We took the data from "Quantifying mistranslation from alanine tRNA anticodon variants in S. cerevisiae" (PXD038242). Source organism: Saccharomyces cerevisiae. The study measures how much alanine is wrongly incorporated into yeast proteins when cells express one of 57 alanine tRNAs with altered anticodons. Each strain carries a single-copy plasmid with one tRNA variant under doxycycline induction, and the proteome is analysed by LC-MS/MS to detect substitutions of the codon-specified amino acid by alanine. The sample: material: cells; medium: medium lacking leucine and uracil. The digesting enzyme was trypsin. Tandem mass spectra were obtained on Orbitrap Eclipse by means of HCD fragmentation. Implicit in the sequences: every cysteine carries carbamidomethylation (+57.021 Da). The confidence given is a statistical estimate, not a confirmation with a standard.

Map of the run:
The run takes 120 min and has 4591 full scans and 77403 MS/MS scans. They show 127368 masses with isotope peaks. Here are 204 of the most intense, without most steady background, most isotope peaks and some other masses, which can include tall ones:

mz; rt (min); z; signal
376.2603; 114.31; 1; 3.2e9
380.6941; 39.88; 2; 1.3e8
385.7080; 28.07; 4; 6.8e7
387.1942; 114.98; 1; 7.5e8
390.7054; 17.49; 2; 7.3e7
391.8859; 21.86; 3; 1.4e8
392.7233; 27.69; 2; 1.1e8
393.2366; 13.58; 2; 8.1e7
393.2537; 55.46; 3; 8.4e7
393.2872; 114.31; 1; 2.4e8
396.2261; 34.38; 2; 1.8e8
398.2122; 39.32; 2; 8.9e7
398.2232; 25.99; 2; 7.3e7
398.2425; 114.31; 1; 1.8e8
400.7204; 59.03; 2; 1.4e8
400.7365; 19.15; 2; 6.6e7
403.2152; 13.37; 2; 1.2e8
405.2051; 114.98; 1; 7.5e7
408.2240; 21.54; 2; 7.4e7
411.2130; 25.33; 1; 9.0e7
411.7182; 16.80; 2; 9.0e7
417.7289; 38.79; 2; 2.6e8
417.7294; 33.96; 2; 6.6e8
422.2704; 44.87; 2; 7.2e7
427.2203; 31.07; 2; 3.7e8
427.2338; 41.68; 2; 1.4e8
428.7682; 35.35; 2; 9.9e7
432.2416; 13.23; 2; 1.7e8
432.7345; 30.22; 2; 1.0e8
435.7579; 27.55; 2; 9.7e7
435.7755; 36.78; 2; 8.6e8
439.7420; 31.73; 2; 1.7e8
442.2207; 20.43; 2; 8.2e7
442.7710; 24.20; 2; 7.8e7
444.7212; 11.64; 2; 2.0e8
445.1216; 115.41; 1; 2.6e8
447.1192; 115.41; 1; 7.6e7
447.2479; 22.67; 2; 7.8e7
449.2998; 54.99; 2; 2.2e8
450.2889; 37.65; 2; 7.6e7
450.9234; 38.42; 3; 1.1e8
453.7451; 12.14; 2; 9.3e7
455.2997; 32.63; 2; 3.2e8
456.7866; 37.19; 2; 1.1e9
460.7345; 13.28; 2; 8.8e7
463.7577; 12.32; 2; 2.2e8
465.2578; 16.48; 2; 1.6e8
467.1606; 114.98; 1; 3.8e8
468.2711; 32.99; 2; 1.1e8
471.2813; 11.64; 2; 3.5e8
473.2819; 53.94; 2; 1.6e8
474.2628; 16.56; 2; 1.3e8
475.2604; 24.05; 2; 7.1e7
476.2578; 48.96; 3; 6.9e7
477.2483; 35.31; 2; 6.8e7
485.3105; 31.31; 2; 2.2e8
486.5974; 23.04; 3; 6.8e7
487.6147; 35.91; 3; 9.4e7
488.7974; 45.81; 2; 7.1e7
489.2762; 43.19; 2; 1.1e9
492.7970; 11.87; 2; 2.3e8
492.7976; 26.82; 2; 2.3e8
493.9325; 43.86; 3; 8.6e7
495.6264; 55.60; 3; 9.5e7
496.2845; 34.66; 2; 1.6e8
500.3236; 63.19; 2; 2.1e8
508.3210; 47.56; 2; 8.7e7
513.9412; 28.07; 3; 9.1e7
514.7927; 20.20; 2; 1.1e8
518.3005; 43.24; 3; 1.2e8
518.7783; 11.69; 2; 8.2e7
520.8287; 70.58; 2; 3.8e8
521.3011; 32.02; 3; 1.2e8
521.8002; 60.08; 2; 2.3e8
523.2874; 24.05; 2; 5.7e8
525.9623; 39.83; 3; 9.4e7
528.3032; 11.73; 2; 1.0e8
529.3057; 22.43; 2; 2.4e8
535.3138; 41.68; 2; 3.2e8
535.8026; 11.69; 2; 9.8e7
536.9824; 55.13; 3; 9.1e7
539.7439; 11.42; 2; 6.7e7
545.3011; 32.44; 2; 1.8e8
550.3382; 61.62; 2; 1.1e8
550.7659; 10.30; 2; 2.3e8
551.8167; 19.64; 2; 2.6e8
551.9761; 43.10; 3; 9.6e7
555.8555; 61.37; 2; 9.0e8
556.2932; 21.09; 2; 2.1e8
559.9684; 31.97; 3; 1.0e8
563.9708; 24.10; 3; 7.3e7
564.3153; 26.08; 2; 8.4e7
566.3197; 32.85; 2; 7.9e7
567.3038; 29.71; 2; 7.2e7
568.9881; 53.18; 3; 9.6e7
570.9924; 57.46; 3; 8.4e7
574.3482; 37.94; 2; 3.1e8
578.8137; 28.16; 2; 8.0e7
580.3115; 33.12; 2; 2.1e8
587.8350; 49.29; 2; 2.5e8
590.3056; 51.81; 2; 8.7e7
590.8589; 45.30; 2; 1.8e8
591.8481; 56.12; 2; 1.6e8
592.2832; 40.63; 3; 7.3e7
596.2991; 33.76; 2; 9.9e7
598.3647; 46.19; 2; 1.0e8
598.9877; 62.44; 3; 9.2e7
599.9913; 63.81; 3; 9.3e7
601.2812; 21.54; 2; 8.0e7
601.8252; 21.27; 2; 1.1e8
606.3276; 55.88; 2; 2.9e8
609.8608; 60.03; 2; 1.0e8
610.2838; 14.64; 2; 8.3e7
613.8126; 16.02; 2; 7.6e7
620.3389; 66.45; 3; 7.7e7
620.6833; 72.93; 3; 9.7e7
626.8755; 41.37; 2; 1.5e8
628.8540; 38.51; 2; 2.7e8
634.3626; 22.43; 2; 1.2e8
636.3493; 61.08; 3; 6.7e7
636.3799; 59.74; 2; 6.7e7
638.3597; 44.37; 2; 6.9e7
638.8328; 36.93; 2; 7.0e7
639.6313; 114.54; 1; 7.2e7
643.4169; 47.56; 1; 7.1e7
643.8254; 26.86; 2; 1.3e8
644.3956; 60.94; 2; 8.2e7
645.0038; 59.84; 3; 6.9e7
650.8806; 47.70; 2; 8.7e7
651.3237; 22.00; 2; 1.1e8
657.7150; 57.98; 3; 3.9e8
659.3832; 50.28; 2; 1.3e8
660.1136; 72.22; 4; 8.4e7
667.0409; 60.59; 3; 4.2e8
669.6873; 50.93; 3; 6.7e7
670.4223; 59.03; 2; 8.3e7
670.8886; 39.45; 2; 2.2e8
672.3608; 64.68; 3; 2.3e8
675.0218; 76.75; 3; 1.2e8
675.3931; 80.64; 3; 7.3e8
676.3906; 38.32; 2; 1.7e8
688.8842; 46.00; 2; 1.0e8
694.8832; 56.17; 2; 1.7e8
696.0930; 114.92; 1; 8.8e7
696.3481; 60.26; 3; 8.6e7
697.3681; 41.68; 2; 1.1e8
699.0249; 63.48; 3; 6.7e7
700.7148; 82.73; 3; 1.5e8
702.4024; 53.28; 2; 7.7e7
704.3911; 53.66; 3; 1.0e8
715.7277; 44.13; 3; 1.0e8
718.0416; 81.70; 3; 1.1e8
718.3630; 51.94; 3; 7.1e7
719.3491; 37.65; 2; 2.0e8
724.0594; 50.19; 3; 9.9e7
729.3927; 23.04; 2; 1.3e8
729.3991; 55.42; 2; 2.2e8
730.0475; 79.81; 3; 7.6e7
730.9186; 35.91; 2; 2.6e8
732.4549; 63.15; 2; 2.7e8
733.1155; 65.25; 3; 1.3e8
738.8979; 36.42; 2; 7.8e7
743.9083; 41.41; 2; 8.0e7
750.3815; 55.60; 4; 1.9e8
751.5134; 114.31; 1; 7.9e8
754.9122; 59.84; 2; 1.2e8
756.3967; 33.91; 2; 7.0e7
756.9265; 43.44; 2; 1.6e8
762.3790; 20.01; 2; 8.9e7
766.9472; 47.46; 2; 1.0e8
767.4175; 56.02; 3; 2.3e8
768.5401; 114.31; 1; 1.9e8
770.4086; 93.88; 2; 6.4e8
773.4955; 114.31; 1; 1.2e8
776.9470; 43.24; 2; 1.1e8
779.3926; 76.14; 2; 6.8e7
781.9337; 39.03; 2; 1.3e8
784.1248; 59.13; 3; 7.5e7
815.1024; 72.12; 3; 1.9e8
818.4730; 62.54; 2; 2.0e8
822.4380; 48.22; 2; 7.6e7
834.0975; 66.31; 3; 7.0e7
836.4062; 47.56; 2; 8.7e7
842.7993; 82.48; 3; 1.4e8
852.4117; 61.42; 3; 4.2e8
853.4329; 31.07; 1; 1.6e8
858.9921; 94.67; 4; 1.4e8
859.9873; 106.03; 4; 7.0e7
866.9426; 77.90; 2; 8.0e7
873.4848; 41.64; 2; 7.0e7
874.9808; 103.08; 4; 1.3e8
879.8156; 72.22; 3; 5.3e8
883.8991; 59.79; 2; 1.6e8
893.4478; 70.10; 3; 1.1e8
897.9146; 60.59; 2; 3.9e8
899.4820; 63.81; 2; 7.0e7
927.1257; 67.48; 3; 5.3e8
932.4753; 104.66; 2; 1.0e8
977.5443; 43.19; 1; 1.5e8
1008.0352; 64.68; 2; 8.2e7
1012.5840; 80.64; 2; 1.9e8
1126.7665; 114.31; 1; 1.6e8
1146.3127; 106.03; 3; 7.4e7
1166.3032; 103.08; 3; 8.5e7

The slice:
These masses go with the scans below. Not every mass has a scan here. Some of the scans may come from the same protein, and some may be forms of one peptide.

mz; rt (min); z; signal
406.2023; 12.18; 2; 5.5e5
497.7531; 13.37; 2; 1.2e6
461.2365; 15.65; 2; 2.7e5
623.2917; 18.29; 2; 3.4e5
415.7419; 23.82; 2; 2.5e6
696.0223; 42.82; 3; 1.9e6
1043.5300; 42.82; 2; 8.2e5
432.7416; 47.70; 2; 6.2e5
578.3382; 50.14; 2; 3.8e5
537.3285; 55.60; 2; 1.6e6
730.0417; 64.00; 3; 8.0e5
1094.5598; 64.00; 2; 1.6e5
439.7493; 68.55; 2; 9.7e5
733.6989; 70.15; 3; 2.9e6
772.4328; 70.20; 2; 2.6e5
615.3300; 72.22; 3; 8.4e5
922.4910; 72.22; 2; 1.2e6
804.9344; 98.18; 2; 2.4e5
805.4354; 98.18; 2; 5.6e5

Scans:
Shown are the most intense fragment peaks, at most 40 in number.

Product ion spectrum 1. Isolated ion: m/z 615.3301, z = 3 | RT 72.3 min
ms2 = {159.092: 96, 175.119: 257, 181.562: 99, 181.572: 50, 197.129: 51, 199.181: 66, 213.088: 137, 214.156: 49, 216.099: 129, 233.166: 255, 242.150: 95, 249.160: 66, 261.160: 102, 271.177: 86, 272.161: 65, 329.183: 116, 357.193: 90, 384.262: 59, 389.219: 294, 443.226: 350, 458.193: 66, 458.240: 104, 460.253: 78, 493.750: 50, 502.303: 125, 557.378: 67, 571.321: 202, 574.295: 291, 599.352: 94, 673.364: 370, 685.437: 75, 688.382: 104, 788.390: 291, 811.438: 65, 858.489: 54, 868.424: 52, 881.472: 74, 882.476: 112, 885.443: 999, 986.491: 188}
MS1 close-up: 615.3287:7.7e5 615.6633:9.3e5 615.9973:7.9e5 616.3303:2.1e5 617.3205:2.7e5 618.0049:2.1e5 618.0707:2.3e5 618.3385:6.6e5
Fragment assignments:
* 159.092 = W immonium
* 175.119 = y1
* 213.088 = int PD
* 214.156 = int LQ-CO
* 233.166 = a2
* 242.150 = int LQ
* 261.160 = b2
* 272.161 = int K(ac)T
* 357.193 = int WK(ac)
* 389.219 = b3
* 443.226 = y7²⁺
* 458.240 = int WK(ac)T
* 460.253 = y3
* 493.750 = y8²⁺
* 502.303 = b4
* 571.321 = int IWK(ac)T
* 574.295 = y4
* 673.364 = y5
* 688.382 = b5
* 788.390 = y6
* 858.489 = b6
* 868.424 = y7-NH3
* 885.443 = y7
* 986.491 = y8
Top hit: FLQIWK(ac)TPDVNK(ac)DR [probable]

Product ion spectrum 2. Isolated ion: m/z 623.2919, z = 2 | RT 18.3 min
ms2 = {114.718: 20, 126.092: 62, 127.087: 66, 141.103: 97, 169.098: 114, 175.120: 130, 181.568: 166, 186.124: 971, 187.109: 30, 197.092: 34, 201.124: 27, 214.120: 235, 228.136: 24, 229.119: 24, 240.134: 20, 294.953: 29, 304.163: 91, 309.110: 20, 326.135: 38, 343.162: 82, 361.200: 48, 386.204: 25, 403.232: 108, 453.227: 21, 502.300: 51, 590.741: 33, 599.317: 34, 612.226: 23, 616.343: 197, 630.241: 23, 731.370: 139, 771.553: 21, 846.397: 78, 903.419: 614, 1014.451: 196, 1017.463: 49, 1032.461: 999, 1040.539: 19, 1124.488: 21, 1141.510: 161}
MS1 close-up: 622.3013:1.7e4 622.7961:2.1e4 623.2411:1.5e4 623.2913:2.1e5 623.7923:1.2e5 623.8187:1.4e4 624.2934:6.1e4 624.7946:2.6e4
Fragment assignments:
* 175.120 = y1
* 186.124 = a2
* 197.092 = b2-NH3
* 201.124 = int VE-CO
* 214.120 = b2
* 229.119 = int VE
* 304.163 = y2
* 326.135 = b3-NH3
* 343.162 = b3
* 386.204 = y3-NH3
* 403.232 = y3
* 502.300 = y4
* 599.317 = y5-NH3
* 612.226 = b6-H2O
* 616.343 = y5
* 630.241 = b6
* 731.370 = y6
* 846.397 = y7
* 903.419 = y8
* 1014.451 = y9-H2O
* 1032.461 = y9
Top hit: NVEGDDNVVER [secure]

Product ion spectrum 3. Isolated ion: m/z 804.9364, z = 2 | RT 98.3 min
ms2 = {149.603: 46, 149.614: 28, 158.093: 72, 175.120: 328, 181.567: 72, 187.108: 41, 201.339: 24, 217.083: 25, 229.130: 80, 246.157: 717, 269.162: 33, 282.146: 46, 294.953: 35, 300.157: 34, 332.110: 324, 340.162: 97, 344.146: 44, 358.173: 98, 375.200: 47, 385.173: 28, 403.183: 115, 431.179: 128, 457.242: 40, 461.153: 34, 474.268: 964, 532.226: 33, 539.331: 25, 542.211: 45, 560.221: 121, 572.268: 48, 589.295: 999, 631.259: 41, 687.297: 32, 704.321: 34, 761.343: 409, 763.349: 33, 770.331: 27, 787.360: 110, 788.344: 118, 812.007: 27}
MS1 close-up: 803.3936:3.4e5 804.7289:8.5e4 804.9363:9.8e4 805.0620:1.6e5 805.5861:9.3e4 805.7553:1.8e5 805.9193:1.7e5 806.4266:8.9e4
Fragment assignments:
* 158.093 = y1-NH3
* 175.120 = y1
* 282.146 = b2-H2O
* 300.157 = b2
Top hit: EK(ac)QFLNALVMAFR [uncertain] / (ac)-EKQFLNALVMAFR [outside chance]

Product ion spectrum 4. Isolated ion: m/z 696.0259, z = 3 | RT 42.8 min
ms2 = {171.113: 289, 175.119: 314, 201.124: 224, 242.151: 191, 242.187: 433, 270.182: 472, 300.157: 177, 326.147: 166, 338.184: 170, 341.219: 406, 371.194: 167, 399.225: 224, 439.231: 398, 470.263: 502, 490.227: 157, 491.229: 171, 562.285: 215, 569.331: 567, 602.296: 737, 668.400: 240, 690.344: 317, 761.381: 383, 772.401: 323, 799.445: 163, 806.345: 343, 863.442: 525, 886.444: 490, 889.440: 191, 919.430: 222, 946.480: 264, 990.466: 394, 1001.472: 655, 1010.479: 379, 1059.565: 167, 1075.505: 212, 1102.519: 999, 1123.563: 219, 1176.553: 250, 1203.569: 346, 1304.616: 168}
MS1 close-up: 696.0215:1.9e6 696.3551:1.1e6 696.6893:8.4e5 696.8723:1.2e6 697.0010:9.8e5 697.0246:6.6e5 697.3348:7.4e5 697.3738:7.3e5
Fragment assignments:
* 171.113 = b2
* 175.119 = y1
* 242.151 = int AK(ac)
* 300.157 = int K(ac)E
* 338.184 = y2
* 341.219 = b3
* 371.194 = int AK(ac)E
* 399.225 = int K(ac)EV
* 439.231 = y3
* 470.263 = b4
* 569.331 = b5
* 602.296 = y4
* 668.400 = b6
* 690.344 = parent-NH3³⁺
* 772.401 = y5
* 886.444 = y6
* 1001.472 = y7
* 1102.519 = y8
* 1203.569 = y9
* 1304.616 = y10
Top hit: VAK(ac)EVVNTTTDNK(ac)YTYR [probable]

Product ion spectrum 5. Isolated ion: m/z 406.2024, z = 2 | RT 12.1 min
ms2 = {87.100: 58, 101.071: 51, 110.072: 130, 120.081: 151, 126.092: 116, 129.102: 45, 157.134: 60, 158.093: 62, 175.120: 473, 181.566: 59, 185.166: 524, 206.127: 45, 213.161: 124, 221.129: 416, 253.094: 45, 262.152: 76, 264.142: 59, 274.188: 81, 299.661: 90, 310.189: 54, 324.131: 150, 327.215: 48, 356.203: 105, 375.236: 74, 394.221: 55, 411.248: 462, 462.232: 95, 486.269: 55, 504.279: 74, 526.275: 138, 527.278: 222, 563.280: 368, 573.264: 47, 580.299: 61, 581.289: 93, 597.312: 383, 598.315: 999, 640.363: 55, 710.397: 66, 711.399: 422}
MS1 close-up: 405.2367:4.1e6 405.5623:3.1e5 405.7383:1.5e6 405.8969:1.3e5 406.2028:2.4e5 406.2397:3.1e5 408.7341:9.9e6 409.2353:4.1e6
Fragment assignments:
* 120.081 = F immonium
* 158.093 = y1-NH3
* 175.120 = y1
* 221.129 = a2
* 462.232 = y4
* 563.280 = y5
Top hit: TFTGTER [probable]
Probably mixed in: VLADHVR (2+), giving b2 213.161, y2 274.188, y3 411.248, y4 526.275, y5 597.312, y6 710.397

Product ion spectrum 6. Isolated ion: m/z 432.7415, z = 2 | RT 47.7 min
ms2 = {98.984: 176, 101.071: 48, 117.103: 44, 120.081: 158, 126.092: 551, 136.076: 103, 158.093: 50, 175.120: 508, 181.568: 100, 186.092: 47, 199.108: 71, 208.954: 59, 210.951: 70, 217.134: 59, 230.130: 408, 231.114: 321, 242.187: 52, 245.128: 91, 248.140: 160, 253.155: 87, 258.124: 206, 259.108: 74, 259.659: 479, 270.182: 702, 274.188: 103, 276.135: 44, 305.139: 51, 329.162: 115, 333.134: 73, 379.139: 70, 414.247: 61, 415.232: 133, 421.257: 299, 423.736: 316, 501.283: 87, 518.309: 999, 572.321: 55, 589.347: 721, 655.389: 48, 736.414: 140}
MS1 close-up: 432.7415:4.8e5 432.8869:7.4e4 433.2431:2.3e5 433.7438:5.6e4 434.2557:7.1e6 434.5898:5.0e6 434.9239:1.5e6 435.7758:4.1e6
Fragment assignments:
* 101.071 = a1
* 120.081 = F immonium
* 158.093 = y1-NH3
* 175.120 = y1
* 217.134 = int PF-CO
* 245.128 = int PF
* 248.140 = a2
* 258.124 = b2-H2O
* 259.108 = b2-NH3
* 259.659 = y4²⁺
* 274.188 = y2
* 276.135 = b2
* 329.162 = b3-H2O
* 421.257 = y3
* 423.736 = parent-H2O²⁺
* 501.283 = y4-NH3
* 518.309 = y4
* 572.321 = y5-NH3
* 589.347 = y5
* 736.414 = y6
Top hit: QFAPFVR [secure]

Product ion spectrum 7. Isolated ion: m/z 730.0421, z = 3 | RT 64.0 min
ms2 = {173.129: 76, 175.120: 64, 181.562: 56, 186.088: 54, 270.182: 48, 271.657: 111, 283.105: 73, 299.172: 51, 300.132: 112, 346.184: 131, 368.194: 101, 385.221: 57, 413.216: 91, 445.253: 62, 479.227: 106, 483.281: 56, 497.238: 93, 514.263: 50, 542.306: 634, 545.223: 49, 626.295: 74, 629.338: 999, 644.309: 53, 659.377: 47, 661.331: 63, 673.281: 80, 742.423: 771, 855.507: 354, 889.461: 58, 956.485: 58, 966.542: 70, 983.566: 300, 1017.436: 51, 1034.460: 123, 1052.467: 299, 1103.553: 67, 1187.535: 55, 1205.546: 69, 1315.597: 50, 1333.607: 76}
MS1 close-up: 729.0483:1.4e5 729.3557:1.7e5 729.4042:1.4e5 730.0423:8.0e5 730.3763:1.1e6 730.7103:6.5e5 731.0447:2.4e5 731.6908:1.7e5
Fragment assignments:
* 175.120 = y1
* 186.088 = b2
* 271.657 = y5²⁺
* 283.105 = b3-NH3
* 299.172 = int K(ac)Q
* 300.132 = b3
* 346.184 = y3
* 368.194 = int PVGN
* 385.221 = a4
* 413.216 = b4
* 445.253 = y4
* 483.281 = y9-H2O²⁺
* 497.238 = b5-NH3
* 514.263 = b5
* 542.306 = y5
* 629.338 = y6
* 644.309 = b6-NH3
* 661.331 = b6
* 742.423 = y7
* 855.507 = y8
* 966.542 = y9-NH3
* 983.566 = y9
* 1017.436 = b10-H2O
* 1187.535 = b11-H2O
* 1205.546 = b11
* 1315.597 = b12-H2O
* 1333.607 = b12
Top hit: QGNITFSDDGK(ac)QLLSPVGNR [secure]

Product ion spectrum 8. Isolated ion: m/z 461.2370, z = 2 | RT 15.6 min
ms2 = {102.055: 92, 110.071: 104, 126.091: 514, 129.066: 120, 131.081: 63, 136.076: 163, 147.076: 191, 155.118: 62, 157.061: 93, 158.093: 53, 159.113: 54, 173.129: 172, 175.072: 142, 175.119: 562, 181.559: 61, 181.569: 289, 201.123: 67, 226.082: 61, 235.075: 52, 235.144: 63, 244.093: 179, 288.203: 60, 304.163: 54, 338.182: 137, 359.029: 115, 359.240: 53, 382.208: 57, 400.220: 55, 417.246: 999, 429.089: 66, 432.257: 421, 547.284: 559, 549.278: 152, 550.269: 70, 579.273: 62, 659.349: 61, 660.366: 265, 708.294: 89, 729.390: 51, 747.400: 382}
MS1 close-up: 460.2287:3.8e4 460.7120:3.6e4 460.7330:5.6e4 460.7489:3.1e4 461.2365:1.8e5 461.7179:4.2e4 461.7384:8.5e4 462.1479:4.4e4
Fragment assignments:
* 147.076 = a2
* 157.061 = b2-H2O
* 158.093 = y1-NH3
* 173.129 = int SL-CO
* 175.072 = b2
* 175.119 = y1
* 201.123 = int SL
* 244.093 = b3-H2O
* 432.257 = y4
* 547.284 = y5
* 660.366 = y6
* 729.390 = y7-H2O
* 747.400 = y7
Top hit: SSSLDGTVR [secure]

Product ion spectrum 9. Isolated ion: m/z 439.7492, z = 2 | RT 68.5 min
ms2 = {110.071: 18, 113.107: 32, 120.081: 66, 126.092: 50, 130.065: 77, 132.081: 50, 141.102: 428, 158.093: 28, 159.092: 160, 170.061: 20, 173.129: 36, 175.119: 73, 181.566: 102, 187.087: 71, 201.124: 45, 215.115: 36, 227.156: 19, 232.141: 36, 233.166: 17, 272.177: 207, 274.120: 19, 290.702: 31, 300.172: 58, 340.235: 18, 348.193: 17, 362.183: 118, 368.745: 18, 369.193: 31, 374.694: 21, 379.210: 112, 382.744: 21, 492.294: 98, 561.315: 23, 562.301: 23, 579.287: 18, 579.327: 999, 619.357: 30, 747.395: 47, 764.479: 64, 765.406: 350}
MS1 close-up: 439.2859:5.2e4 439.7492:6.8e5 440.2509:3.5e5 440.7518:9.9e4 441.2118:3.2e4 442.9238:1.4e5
Fragment assignments:
* 120.081 = F immonium
* 158.093 = y1-NH3
* 159.092 = W immonium
* 173.129 = int SI-CO
* 175.119 = y1
* 201.124 = int SI
* 215.115 = y2-NH3
* 232.141 = y2
* 272.177 = a2
* 274.120 = int WS
* 300.172 = b2
* 348.193 = int SIF
* 362.183 = y3-NH3
* 369.193 = b3-H2O
* 374.694 = y6-NH3²⁺
* 379.210 = y3
* 492.294 = y4
* 561.315 = y5-H2O
* 562.301 = y5-NH3
* 579.327 = y5
* 747.395 = y6-H2O
* 765.406 = y6
Top hit: IWSIFGR [secure]

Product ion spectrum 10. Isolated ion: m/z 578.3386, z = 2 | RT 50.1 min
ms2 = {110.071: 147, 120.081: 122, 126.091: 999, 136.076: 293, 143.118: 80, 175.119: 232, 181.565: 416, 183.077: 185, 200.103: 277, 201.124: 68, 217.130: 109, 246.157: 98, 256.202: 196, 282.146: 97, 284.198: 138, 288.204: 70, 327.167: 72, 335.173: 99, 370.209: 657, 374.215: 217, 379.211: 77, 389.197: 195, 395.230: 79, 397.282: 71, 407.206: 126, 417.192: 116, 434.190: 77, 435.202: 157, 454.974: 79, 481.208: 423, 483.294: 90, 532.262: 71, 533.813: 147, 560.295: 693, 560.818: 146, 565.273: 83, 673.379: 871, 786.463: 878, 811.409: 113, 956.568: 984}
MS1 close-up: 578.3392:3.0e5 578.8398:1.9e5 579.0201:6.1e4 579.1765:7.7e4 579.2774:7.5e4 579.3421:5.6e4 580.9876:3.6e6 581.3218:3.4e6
Fragment assignments:
* 126.091 = K(ac)-NH3 immonium
* 143.118 = K(ac) immonium
* 175.119 = y1
* 183.077 = b2-NH3
* 200.103 = b2
* 246.157 = y2
* 256.202 = int K(ac)L-CO
* 284.198 = int K(ac)L
* 370.209 = b3
* 374.215 = y3
* 397.282 = int K(ac)LL
* 483.294 = b4
* 560.295 = y4
* 673.379 = y5
* 786.463 = y6
* 956.568 = y7
Top hit: AQK(ac)LLWQAR [secure]

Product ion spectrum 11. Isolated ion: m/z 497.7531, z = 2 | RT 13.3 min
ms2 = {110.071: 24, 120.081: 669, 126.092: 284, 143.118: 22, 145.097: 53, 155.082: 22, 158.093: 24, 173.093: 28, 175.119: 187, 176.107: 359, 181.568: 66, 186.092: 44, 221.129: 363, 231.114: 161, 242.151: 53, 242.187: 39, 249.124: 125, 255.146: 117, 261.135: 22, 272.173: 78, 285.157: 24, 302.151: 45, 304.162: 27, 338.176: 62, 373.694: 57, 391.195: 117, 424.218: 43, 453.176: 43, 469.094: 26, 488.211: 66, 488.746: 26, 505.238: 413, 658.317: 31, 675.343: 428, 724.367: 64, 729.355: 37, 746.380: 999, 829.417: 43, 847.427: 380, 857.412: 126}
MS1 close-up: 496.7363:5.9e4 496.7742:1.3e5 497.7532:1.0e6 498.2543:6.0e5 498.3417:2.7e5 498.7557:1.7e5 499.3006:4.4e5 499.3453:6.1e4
Fragment assignments:
* 120.081 = F immonium
* 126.092 = K(ac)-NH3 immonium
* 143.118 = K(ac) immonium
* 145.097 = int TA-CO
* 155.082 = int TA-H2O
* 158.093 = y1-NH3
* 173.093 = int TA
* 175.119 = y1
* 221.129 = a2
* 231.114 = b2-H2O
* 242.151 = int AK(ac)
* 249.124 = b2
* 285.157 = int K(ac)N
* 302.151 = b3-H2O
* 304.162 = y2
* 338.176 = y5²⁺
* 373.694 = y6²⁺
* 391.195 = y3
* 424.218 = y7²⁺
* 488.211 = y4-NH3
* 488.746 = parent-H2O²⁺
* 505.238 = y4
* 658.317 = y5-NH3
* 675.343 = y5
* 729.355 = y6-NH3
* 746.380 = y6
* 829.417 = y7-H2O
* 847.427 = y7
Top hit: FTAK(ac)NSER [secure]

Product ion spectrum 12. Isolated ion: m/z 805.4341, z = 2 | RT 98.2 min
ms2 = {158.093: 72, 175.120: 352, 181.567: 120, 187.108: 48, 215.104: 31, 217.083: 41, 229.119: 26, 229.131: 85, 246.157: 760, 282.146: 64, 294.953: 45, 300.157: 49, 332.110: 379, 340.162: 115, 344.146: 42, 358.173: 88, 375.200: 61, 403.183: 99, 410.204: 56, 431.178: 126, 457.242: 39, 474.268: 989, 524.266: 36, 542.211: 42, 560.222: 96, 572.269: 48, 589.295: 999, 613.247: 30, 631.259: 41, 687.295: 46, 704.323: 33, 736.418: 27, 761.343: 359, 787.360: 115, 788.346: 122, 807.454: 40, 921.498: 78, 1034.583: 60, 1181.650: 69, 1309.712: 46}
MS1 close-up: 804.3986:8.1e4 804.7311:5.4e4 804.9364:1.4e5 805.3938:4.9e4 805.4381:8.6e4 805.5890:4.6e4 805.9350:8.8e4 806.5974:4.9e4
Fragment assignments:
* 158.093 = y1-NH3
* 175.120 = y1
* 282.146 = b2-H2O
* 300.157 = b2
* 410.204 = b3-H2O
* 524.266 = y4
* 736.418 = y6
* 807.454 = y7
* 921.498 = y8
* 1034.583 = y9
* 1181.650 = y10
* 1309.712 = y11
Top hit: EK(ac)QFLNALVMAFR with an M+1 precursor [probable] / (ac)-EKQFLNALVMAFR with an M+1 precursor [outside chance]

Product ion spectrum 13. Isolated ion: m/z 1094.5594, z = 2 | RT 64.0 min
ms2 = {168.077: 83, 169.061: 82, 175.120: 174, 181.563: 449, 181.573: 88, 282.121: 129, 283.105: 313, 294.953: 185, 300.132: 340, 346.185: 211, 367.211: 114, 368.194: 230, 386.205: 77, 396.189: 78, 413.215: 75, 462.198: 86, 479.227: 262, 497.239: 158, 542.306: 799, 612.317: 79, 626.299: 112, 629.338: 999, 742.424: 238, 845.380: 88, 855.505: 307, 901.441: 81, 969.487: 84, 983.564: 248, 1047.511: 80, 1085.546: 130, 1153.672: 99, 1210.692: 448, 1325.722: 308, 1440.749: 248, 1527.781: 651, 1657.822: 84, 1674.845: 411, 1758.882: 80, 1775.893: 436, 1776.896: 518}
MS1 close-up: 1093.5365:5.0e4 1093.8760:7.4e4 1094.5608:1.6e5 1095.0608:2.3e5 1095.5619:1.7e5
Same neutral mass as scan 7, at another charge and at about the same time. Shared peaks include scan 7's b4, y1, y3, y5, y6, y7, y8 and y9.
Fragment assignments:
* 168.077 = b2-H2O
* 169.061 = b2-NH3
* 175.120 = y1
* 282.121 = b3-H2O
* 283.105 = b3-NH3
* 300.132 = b3
* 346.185 = y3
* 368.194 = int PVGN
* 386.205 = int GNIT
* 396.189 = b4-NH3
* 413.215 = b4
* 497.239 = b5-NH3
* 542.306 = y5
* 612.317 = y6-NH3
* 629.338 = y6
* 742.424 = y7
* 845.380 = b8-H2O
* 855.505 = y8
* 983.564 = y9
* 1085.546 = parent-H2O²⁺
* 1153.672 = y10
* 1210.692 = y11
* 1325.722 = y12
* 1440.749 = y13
* 1527.781 = y14
* 1657.822 = y15-NH3
* 1674.845 = y15
* 1758.882 = y16-NH3
* 1775.893 = y16
* 1776.896 = y16+i
Top hit: QGNITFSDDGK(ac)QLLSPVGNR [secure]

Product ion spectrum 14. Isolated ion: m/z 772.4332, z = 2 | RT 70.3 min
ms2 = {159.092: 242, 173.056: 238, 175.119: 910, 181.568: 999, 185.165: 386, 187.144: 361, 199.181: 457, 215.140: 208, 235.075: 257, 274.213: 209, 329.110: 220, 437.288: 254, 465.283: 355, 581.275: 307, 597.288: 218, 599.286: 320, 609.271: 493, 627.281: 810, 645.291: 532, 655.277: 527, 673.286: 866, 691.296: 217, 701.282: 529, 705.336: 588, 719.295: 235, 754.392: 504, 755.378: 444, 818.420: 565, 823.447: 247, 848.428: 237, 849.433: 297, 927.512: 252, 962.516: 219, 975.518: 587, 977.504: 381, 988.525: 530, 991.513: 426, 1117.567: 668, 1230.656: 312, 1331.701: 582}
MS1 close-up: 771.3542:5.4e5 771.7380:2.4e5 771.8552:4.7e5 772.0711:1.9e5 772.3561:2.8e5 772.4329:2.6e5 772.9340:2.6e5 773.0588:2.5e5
Fragment assignments:
* 175.119 = y1
* 185.165 = a2
* 705.336 = y6
* 818.420 = y7
* 988.525 = y8
* 1117.567 = y9
* 1230.656 = y10
* 1331.701 = y11
Top hit: VITLEK(ac)ICEVAAR [secure]

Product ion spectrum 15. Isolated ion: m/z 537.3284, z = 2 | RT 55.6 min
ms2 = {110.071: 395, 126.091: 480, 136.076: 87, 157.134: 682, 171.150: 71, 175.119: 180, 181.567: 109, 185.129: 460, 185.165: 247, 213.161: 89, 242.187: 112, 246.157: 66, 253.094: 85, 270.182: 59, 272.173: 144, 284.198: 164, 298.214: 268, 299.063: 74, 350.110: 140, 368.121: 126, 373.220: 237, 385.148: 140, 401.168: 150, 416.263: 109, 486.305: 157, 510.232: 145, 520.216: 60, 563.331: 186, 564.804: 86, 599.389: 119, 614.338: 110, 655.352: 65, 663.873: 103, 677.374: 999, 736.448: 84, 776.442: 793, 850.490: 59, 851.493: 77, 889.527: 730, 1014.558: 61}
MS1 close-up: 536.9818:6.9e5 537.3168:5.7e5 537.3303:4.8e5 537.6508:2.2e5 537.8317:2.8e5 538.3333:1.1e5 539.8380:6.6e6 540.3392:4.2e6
Fragment assignments:
* 126.091 = K(ac)-NH3 immonium
* 157.134 = a2
* 175.119 = y1
* 185.129 = b2
* 185.165 = int LV-CO
* 213.161 = int LV
* 246.157 = y2
* 298.214 = b3
* 416.263 = y3
* 563.331 = y4
* 677.374 = y5
* 776.442 = y6
* 889.527 = y7
Top hit: AILVNFK(ac)AR [secure]

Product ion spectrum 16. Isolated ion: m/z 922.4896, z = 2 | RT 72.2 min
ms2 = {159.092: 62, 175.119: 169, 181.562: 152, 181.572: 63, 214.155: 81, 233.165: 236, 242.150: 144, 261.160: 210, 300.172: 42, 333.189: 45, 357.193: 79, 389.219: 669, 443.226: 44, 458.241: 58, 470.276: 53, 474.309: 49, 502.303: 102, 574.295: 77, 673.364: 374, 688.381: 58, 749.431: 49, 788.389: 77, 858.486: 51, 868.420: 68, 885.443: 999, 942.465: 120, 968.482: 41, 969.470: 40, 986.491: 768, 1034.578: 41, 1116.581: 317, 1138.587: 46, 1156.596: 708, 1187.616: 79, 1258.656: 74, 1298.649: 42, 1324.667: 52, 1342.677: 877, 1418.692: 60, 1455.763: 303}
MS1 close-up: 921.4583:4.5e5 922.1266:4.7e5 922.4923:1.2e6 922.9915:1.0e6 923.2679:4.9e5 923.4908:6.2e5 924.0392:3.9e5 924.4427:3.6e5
The same neutral mass as scan 1, in a different charge state and at about the same time. Recurring here: that scan's b6, y1, y4, y5, y6, y7, y7²⁺ and y8.
Fragment assignments:
* 159.092 = W immonium
* 175.119 = y1
* 214.155 = int LQ-CO
* 233.165 = a2
* 242.150 = int LQ
* 261.160 = b2
* 300.172 = int IW
* 357.193 = int WK(ac)
* 389.219 = b3
* 443.226 = y7²⁺
* 458.241 = int WK(ac)T
* 470.276 = int IWK(ac)
* 474.309 = a4
* 502.303 = b4
* 574.295 = y4
* 673.364 = y5
* 688.381 = b5
* 788.389 = y6
* 858.486 = b6
* 868.420 = y7-NH3
* 885.443 = y7
* 968.482 = y8-H2O
* 969.470 = y8-NH3
* 986.491 = y8
* 1138.587 = y9-H2O
* 1156.596 = y9
* 1324.667 = y10-H2O
* 1342.677 = y10
* 1455.763 = y11
Top hit: FLQIWK(ac)TPDVNK(ac)DR [probable]

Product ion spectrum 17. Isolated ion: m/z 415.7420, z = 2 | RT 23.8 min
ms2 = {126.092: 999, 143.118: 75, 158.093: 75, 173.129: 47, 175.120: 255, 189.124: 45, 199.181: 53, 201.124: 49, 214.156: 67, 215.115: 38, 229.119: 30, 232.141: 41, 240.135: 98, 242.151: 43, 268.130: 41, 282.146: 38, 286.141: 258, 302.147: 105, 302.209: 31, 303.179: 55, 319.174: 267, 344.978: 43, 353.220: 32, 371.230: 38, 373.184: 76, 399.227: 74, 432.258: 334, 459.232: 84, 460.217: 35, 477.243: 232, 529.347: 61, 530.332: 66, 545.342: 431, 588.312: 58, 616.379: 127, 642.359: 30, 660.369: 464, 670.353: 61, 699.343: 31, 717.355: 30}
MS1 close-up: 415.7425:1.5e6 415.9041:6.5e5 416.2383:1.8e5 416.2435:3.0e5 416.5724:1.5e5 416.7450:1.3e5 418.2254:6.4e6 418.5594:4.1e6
Fragment assignments:
* 126.092 = K(ac)-NH3 immonium
* 143.118 = a1
* 158.093 = y1-NH3
* 173.129 = int IS-CO
* 175.120 = y1
* 201.124 = int IS
* 215.115 = y2-NH3
* 229.119 = int DI
* 232.141 = y2
* 268.130 = b2-H2O
* 286.141 = b2
* 302.147 = y3-NH3
* 319.174 = y3
* 371.230 = a3
* 399.227 = b3
* 432.258 = y4
* 545.342 = y5
* 642.359 = y6-H2O
* 660.369 = y6
Top hit: K(ac)DIISGR [probable]

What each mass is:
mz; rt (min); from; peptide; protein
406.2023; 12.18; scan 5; TFTGTER; PWP2
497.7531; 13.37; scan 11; FTAK(ac)NSER; PWP2
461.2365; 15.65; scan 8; SSSLDGTVR; PWP2
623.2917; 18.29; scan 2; NVEGDDNVVER; YKL075C
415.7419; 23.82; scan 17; K(ac)DIISGR; PWP2
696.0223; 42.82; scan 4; VAK(ac)EVVNTTTDNK(ac)YTYR; PWP2
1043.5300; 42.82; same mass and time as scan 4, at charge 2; VAK(ac)EVVNTTTDNK(ac)YTYR; PWP2
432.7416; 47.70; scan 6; QFAPFVR; PWP2
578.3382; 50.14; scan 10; AQK(ac)LLWQAR; YKL075C
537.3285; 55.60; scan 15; AILVNFK(ac)AR; PWP2
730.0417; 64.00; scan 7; QGNITFSDDGK(ac)QLLSPVGNR; PWP2
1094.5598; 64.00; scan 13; QGNITFSDDGK(ac)QLLSPVGNR; PWP2
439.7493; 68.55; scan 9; IWSIFGR; PWP2
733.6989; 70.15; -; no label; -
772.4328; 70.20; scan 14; VITLEK(ac)ICEVAAR; YKL075C
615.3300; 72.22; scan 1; FLQIWK(ac)TPDVNK(ac)DR; PWP2
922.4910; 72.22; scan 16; FLQIWK(ac)TPDVNK(ac)DR; PWP2
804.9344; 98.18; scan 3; EK(ac)QFLNALVMAFR (only a guess); PWP2, if the peptide is right
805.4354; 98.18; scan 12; EK(ac)QFLNALVMAFR with an M+1 precursor (site uncertain); PWP2

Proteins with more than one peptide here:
- Scans 1, 4, 5, 6, 7, 8, 9, 11, 12, 13, 15, 16 and 17: 11 peptides of Periodic tryptophan protein 2 (PWP2, P25635). These scans cover residues 17-36, 79-87, 118-138, 404-412, 424-430, 499-505, 557-563, 569-576, 732-744 and 831-847 of its 923 residues. Scan 3 may belong here too.
- Scans 2, 10 and 14: 3 peptides of Uncharacterized protein YKL075C (YKL075C, P36083). These scans cover residues 304-312, 416-426 and 434-446 of its 450 residues.